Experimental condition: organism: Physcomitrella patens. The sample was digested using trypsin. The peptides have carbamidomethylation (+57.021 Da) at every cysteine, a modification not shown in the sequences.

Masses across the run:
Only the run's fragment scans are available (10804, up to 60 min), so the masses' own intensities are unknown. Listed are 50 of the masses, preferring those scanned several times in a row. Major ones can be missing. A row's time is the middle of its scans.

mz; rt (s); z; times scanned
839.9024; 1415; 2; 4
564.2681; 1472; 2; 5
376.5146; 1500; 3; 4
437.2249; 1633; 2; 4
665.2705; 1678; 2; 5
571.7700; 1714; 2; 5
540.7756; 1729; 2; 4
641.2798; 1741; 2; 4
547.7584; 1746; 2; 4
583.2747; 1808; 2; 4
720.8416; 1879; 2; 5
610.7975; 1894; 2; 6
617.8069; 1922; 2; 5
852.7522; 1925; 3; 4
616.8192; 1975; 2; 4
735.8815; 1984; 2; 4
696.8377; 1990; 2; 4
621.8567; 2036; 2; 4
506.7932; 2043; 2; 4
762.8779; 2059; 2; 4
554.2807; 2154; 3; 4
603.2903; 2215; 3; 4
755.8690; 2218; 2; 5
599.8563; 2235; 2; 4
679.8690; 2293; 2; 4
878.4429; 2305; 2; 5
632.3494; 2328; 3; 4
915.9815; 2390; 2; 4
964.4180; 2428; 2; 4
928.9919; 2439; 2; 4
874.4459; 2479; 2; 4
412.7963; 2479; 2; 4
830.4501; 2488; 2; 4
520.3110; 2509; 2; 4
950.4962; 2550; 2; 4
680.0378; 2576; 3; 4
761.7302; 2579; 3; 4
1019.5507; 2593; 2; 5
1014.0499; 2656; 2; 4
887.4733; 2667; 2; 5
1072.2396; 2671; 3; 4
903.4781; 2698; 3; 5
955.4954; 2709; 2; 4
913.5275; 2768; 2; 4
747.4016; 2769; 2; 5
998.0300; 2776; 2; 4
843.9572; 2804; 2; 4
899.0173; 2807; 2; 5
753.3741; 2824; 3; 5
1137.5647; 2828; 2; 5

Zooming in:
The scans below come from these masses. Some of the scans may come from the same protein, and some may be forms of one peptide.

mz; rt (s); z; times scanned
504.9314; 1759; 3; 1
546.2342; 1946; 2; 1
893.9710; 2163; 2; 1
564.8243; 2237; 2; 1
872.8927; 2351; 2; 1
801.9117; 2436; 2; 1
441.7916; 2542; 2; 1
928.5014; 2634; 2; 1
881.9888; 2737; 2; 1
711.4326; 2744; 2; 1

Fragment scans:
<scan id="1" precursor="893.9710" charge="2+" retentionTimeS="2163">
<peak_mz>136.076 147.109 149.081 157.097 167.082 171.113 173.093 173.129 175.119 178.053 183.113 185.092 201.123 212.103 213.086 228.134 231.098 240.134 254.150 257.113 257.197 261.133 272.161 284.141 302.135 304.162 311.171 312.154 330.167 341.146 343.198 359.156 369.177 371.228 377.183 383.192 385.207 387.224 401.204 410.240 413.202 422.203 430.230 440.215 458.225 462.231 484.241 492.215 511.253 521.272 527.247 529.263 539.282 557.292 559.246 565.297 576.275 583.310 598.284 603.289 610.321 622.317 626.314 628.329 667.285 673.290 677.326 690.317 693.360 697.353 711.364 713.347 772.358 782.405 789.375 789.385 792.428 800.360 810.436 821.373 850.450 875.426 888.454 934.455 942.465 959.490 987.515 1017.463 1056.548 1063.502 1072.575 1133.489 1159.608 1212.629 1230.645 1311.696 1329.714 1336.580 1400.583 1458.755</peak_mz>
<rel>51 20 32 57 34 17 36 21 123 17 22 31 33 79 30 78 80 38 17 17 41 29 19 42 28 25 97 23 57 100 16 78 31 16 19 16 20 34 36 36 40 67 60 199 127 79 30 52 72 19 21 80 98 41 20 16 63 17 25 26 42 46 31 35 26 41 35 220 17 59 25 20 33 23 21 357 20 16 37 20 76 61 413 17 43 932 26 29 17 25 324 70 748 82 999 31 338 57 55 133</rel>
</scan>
Proposed peptide: VGATEVASIAVVNNGTER
P(correct): 99%
Protein: RNA helicase (LOC112289268, A0A2K1JPZ9, Physcomitrium patens)
Assigned peaks: [(1230.645, "y12"), (959.490, "y9"), (1159.608, "y11"), (888.454, "y8"), (789.385, "y7"), (1329.714, "y13"), (1072.575, "y10"), (690.317, "y6"), (440.215, "b5-H2O"), (1458.755, "y14"), (458.225, "b5"), (175.119, "y1"), (539.282, "b6-H2O"), (311.171, "b4-H2O"), (1212.629, "y12-H2O"), (231.098, "TE internal"), (462.231, "y4"), (359.156, "GATE internal"), (228.134, "b3"), (576.275, "y5"), (430.230, "a5"), (697.353, "b8-H2O"), (157.097, "b2"), (330.167, "TEV internal"), (942.465, "y9-NH3"), (610.321, "b7-H2O"), (673.290, "y6-NH3"), (557.292, "b6"), (810.436, "b9-H2O"), (173.093, "AT internal"), (401.204, "ATEV internal"), (628.329, "b7"), (772.358, "y7-NH3"), (201.123, "SI internal"), (1311.696, "y13-H2O"), (213.086, "TE-H2O internal"), (302.135, "ATE internal"), (304.162, "y2"), (312.154, "TEV-H2O internal"), (183.113, "SI-H2O internal"), (173.129, "SI-CO internal"), (559.246, "y5-NH3"), (272.161, "ASI internal"), (254.150, "ASI-H2O internal"), (171.113, "VA internal"), (343.198, "ASIA internal"), (371.228, "VASI internal")]

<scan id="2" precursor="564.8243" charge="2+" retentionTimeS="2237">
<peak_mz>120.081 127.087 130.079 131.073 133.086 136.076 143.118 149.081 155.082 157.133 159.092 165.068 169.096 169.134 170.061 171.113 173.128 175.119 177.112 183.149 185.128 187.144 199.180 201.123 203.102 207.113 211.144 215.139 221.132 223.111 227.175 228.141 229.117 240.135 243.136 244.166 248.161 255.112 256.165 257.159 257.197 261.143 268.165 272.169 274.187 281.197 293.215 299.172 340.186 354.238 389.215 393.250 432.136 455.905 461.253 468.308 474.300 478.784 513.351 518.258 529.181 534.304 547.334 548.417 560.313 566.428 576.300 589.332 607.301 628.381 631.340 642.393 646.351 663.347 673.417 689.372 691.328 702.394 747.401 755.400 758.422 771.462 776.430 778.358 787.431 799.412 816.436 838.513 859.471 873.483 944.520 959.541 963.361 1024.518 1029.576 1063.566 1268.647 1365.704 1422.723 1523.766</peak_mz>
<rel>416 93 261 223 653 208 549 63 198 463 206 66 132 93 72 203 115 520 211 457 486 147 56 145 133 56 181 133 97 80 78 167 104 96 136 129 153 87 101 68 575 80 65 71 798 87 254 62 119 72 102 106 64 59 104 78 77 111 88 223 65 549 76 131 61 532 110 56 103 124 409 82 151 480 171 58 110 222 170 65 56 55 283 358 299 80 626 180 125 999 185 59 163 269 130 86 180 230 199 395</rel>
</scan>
Proposed peptide: ALAPIEPYVR
P(correct): 99%
Protein: RNA helicase (LOC112289268, A0A2K1JPZ9, Physcomitrium patens)
Assigned peaks: [(873.483, "y7"), (274.187, "y2"), (534.304, "y4"), (175.119, "y1"), (185.128, "b2"), (663.347, "y5"), (157.133, "a2"), (776.430, "y6"), (136.076, "Y immonium"), (944.520, "y8"), (340.186, "PIE internal"), (256.165, "b3"), (257.159, "y2-NH3"), (758.422, "y6-H2O")]
Further peaks fit a co-eluting peptide: GIFRLDNVSDDNVTK [z=3] - b2 171.113, y2 248.161, y5 576.300, y6 691.328, b6 702.394, y7 778.358, b7 816.436

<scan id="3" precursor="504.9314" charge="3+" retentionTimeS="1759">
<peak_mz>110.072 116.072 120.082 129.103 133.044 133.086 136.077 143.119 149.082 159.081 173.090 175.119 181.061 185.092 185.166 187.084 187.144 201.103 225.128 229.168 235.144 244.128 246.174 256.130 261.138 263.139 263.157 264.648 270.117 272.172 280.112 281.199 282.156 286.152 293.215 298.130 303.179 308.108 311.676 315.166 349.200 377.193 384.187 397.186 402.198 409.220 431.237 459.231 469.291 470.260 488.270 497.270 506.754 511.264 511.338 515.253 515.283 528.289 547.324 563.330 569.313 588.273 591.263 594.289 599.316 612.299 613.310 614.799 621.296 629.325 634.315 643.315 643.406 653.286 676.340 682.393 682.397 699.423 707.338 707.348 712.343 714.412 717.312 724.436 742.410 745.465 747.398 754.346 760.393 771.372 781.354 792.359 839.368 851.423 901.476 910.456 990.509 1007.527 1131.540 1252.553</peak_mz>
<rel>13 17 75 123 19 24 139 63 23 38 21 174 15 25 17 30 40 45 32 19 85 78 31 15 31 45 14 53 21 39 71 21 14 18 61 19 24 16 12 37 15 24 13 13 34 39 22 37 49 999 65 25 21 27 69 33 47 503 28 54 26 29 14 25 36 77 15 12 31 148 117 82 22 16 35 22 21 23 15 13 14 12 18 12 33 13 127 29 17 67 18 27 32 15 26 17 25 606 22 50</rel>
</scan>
Proposed peptide: KADSINIQDPQQR
P(correct): 99%
Protein: RNA helicase (LOC112289268, A0A2K1JPZ9, Physcomitrium patens)
Assigned peaks: [(528.289, "y4"), (175.119, "y1"), (629.325, "b6"), (643.315, "y5"), (612.299, "b6-NH3"), (771.372, "y6"), (264.648, "y4²⁺"), (515.283, "b5"), (315.166, "b3"), (402.198, "b4"), (742.410, "b7"), (754.346, "y6-NH3"), (511.264, "y4-NH3"), (497.270, "b5-H2O"), (303.179, "y2"), (149.082, "b3-H2O²⁺"), (431.237, "y3"), (286.152, "y2-NH3"), (384.187, "b4-H2O"), (714.412, "a7")]

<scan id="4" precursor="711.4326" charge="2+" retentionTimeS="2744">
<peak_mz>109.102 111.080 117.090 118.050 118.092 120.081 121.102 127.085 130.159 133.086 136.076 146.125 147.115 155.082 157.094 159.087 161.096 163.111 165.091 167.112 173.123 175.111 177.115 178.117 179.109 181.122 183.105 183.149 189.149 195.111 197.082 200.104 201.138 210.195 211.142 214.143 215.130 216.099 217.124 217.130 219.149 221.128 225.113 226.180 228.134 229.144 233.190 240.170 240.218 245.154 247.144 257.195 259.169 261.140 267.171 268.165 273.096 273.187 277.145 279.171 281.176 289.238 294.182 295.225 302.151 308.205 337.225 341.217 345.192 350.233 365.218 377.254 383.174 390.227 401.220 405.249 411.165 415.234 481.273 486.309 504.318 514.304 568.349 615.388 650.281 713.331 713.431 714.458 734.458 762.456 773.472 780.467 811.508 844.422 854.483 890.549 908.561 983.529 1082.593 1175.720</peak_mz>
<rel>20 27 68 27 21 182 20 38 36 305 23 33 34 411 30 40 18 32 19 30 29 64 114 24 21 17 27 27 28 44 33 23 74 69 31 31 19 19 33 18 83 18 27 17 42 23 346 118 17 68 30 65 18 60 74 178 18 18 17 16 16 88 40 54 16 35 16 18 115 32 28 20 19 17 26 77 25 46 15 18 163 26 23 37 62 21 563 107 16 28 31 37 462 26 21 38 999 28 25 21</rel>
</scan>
Proposed peptide: FVPGIPPPLPLFK
P(correct): 99%
Protein: RNA helicase (LOC112289268, A0A2K1JPZ9, Physcomitrium patens)
Assigned peaks: [(908.561, "y8"), (811.508, "y7"), (120.081, "F immonium"), (268.165, "PGI internal"), (504.318, "y4"), (714.458, "y6"), (219.149, "a2"), (405.249, "IPPP internal"), (294.182, "y2"), (615.388, "PPPLPL internal"), (147.115, "y1"), (247.144, "b2"), (365.218, "PGIP internal"), (514.304, "b5"), (401.220, "b4"), (568.349, "PLPLF internal"), (1175.720, "y11"), (486.309, "y4-H2O")]

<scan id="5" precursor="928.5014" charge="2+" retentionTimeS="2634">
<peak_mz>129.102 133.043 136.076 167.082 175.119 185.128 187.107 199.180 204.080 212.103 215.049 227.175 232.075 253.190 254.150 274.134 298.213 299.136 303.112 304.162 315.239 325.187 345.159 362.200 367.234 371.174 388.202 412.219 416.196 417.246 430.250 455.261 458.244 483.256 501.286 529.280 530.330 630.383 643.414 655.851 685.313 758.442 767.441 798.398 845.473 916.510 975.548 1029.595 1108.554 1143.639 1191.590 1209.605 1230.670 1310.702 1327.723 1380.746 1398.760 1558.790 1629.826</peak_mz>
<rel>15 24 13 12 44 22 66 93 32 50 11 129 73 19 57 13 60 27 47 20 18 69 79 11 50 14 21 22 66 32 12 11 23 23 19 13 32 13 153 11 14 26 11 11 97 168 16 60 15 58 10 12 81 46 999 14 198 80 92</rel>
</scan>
Proposed peptide: ILACAPSNLASDLLLER
P(correct): 99%
Protein: RNA helicase (LOC112289268, A0A2K1JPZ9, Physcomitrium patens)
Assigned peaks: [(1327.723, "y12"), (1398.760, "y13"), (916.510, "y8"), (643.414, "y5"), (227.175, "b2"), (845.473, "y7"), (199.180, "a2"), (1629.826, "y15"), (1230.670, "y11"), (1558.790, "y14"), (345.159, "LAC internal"), (232.075, "AC internal"), (416.196, "LACA internal"), (1029.595, "y9"), (298.213, "b3"), (1143.639, "y10"), (303.112, "ACA internal"), (1310.702, "y12-NH3"), (175.119, "y1"), (530.330, "y4"), (417.246, "y3"), (204.080, "AC-CO internal"), (299.136, "PSN internal"), (758.442, "y6"), (133.043, "C(cam) immonium"), (458.244, "b4"), (483.256, "PSNLA internal"), (412.219, "PSNL internal"), (185.128, "LA internal"), (304.162, "y2"), (501.286, "a5"), (1380.746, "y13-H2O"), (529.280, "b5"), (430.250, "a4"), (655.851, "y12-NH3²⁺")]

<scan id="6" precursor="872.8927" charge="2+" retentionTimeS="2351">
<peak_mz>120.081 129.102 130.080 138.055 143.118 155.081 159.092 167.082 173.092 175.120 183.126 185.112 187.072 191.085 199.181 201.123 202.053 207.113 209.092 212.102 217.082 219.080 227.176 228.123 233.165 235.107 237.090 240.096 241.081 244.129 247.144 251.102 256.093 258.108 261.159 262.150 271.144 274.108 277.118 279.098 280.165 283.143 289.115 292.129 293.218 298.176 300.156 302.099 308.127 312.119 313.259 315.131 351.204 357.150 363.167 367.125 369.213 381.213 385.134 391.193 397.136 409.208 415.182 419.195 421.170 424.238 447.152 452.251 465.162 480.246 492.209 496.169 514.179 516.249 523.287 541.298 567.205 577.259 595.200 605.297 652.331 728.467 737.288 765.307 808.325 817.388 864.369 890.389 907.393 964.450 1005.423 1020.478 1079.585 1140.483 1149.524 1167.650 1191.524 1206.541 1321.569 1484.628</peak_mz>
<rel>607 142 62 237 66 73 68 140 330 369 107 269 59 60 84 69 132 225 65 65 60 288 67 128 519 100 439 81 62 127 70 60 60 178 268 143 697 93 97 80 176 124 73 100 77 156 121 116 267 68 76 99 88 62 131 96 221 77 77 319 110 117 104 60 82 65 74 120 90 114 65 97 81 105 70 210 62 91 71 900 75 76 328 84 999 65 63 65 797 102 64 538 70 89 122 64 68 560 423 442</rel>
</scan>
Proposed peptide: LFYDGELVACADESR
P(correct): 99%
Protein: RNA helicase (LOC112289268, A0A2K1JPZ9, Physcomitrium patens)
Assigned peaks: [(808.325, "y7"), (907.393, "y8"), (120.081, "F immonium"), (1206.541, "y11"), (1020.478, "y9"), (233.165, "a2"), (1484.628, "y13"), (1321.569, "y12"), (175.120, "y1"), (737.288, "y6"), (391.193, "y3"), (261.159, "b2"), (262.150, "y2"), (1149.524, "y10"), (300.156, "GEL internal"), (302.099, "DGE internal"), (415.182, "DGEL internal"), (577.259, "y5"), (465.162, "YDGE internal")]

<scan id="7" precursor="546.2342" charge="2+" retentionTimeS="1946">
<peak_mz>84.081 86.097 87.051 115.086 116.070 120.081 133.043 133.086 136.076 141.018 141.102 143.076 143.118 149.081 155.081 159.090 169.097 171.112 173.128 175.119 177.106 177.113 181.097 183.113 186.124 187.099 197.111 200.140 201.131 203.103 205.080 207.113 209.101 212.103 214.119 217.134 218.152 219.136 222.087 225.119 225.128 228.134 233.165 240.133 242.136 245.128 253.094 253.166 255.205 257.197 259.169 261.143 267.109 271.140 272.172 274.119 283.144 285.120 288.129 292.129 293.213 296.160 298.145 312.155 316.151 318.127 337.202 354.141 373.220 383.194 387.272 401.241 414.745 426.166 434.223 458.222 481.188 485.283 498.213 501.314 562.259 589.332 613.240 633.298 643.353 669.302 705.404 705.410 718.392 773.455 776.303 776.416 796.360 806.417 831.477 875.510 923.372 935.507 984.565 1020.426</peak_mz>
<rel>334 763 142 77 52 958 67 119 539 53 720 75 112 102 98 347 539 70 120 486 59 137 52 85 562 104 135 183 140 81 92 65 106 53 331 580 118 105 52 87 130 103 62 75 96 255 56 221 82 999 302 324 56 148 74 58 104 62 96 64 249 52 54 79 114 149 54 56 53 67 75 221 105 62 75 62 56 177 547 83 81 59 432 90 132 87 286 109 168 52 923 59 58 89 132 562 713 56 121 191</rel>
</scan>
Proposed peptide: APFYDYCR
P(correct): 99%
Protein: RNA helicase (LOC112289268, A0A2K1JPZ9, Physcomitrium patens)
Assigned peaks: [(120.081, "F immonium"), (776.303, "y5"), (141.102, "a2"), (923.372, "y6"), (498.213, "y3"), (136.076, "Y immonium"), (169.097, "b2"), (175.119, "y1"), (613.240, "y4"), (1020.426, "y7"), (318.127, "y2-NH3"), (133.043, "C(cam) immonium"), (426.166, "FYD internal"), (481.188, "y3-NH3")]

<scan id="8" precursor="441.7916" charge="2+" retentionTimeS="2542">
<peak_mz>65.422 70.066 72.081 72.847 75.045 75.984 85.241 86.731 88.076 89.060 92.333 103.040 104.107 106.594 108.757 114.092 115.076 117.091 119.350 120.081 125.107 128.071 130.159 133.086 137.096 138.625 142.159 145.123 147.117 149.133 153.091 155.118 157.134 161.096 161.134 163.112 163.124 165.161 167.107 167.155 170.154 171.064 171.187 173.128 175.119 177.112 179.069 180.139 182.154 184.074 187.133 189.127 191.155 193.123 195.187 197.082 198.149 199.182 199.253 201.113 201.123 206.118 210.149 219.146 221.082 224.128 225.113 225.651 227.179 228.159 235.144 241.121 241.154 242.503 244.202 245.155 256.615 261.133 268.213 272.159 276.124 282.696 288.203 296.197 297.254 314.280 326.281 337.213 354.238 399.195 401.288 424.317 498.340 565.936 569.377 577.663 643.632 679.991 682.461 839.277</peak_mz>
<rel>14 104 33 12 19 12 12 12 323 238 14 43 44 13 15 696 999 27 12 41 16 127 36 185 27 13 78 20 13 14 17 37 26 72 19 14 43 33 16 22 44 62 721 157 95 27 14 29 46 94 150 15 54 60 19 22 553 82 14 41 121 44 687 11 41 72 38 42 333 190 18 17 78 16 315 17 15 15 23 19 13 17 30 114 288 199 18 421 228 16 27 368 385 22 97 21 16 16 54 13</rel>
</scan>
Proposed peptide: LSLAPLLR
P(correct): 90%
Protein: RNA helicase (LOC112289268, A0A2K1JPZ9, Physcomitrium patens)
Assigned peaks: [(498.340, "y4"), (173.128, "a2"), (201.123, "b2"), (296.197, "b3-H2O"), (70.066, "P immonium"), (569.377, "y5"), (175.119, "y1"), (682.461, "y6"), (288.203, "y2"), (401.288, "y3")]

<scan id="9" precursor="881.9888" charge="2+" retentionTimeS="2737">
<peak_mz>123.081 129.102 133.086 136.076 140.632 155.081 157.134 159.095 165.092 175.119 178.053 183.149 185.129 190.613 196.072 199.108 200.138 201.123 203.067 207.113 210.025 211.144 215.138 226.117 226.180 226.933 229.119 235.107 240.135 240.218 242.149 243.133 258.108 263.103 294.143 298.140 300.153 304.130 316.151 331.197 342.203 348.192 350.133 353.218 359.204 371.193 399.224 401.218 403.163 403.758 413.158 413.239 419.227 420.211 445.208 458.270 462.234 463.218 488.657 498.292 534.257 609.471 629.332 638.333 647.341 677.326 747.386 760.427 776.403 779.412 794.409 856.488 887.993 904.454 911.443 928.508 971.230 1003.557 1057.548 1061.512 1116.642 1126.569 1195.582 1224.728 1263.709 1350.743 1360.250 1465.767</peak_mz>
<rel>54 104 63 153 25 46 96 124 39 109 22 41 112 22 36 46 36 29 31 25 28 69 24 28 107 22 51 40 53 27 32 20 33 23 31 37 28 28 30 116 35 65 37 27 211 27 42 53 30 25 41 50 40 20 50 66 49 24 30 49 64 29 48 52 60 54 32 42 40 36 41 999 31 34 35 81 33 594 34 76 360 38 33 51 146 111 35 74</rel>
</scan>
Proposed peptide: ALLDSFLFPTTVVPSR
P(correct): 99%
Protein: RNA helicase (LOC112289268, A0A2K1JPZ9, Physcomitrium patens)
Assigned peaks: [(856.488, "y8"), (1003.557, "y9"), (1116.642, "y10"), (359.204, "y3"), (1263.709, "y11"), (185.129, "b2"), (1350.743, "y12"), (175.119, "y1"), (157.134, "a2"), (1465.767, "y13"), (458.270, "y4"), (348.192, "SFL internal"), (647.341, "b6"), (229.119, "LD internal"), (413.239, "b4"), (498.292, "PTTVV internal"), (629.332, "b6-H2O"), (199.108, "PT internal"), (760.427, "b7"), (399.224, "PTTV internal"), (235.107, "SF internal"), (350.133, "DSF internal"), (298.140, "LDS-H2O internal"), (342.203, "LLD internal"), (203.067, "DS internal"), (316.151, "LDS internal"), (201.123, "TV internal"), (300.153, "PTT internal"), (207.113, "SF-CO internal"), (463.218, "LDSF internal")]

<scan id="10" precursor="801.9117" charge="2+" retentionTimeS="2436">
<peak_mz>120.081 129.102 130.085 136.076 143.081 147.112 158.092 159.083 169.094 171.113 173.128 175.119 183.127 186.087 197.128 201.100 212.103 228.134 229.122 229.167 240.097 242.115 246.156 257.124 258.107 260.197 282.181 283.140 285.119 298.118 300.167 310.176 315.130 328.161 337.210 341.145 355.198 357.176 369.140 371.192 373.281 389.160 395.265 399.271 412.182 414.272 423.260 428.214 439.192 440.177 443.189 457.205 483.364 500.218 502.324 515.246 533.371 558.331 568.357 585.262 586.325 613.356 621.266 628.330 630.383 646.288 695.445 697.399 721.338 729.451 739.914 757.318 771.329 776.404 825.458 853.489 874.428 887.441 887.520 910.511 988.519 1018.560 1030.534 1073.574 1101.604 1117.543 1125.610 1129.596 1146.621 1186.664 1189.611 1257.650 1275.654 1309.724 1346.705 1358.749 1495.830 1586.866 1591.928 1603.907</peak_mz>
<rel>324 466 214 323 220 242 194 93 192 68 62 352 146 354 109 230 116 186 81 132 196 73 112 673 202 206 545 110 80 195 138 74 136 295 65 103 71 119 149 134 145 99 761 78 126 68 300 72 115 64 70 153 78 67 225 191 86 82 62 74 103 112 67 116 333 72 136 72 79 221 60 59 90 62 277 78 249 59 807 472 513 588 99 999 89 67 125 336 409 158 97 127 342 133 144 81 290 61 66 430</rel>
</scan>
Proposed peptide: AANAEQMSAVQEILK
P(correct): 99%
Protein: RNA helicase (LOC112289268, A0A2K1JPZ9, Physcomitrium patens)
Assigned peaks: [(887.520, "y8"), (257.124, "b3"), (1018.560, "y9"), (129.102, "y1-H2O"), (1146.621, "y10"), (1275.654, "y11"), (1129.596, "y10-NH3"), (630.383, "y5"), (328.161, "b4"), (147.112, "y1"), (502.324, "y4"), (729.451, "y6"), (143.081, "b2"), (130.085, "y1-NH3"), (260.197, "y2"), (240.097, "b3-NH3"), (457.205, "b5"), (373.281, "y3"), (1346.705, "y12"), (300.167, "a4"), (315.130, "NAE internal"), (371.192, "QEI internal"), (1257.650, "y11-H2O"), (357.176, "VQE internal"), (439.192, "b5-H2O"), (613.356, "y5-NH3"), (585.262, "b6"), (428.214, "AVQE internal"), (443.189, "NAEQ internal"), (440.177, "b5-NH3")]
Further peaks fit a co-eluting peptide: RVQLAEQYLSSAALGDANADAIK [z=3] - b5 568.357, b6 697.399, b7 825.458, y9 874.428, b8 988.519, b9 1101.604

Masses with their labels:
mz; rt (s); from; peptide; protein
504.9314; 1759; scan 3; KADSINIQDPQQR; RNA helicase (A0A2K1JPZ9)
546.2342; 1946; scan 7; APFYDYCR; RNA helicase (A0A2K1JPZ9)
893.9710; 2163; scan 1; VGATEVASIAVVNNGTER; RNA helicase (A0A2K1JPZ9)
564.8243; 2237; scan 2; ALAPIEPYVR; RNA helicase (A0A2K1JPZ9)
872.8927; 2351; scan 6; LFYDGELVACADESR; RNA helicase (A0A2K1JPZ9)
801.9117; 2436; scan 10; AANAEQMSAVQEILK; RNA helicase (A0A2K1JPZ9)
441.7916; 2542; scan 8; LSLAPLLR; RNA helicase (A0A2K1JPZ9)
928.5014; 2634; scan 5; ILACAPSNLASDLLLER; RNA helicase (A0A2K1JPZ9)
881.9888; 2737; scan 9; ALLDSFLFPTTVVPSR; RNA helicase (A0A2K1JPZ9)
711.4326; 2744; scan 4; FVPGIPPPLPLFK; RNA helicase (A0A2K1JPZ9)

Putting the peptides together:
- Scans 1, 2, 3, 4, 5, 6, 7, 8, 9 and 10: 10 peptides of RNA helicase (LOC112289268, A0A2K1JPZ9, Physcomitrium patens). These scans cover residues 13-25, 238-245, 390-407, 426-433, 514-523, 535-547, 703-718, 731-745, 782-798 and 974-988 of its 1214 residues.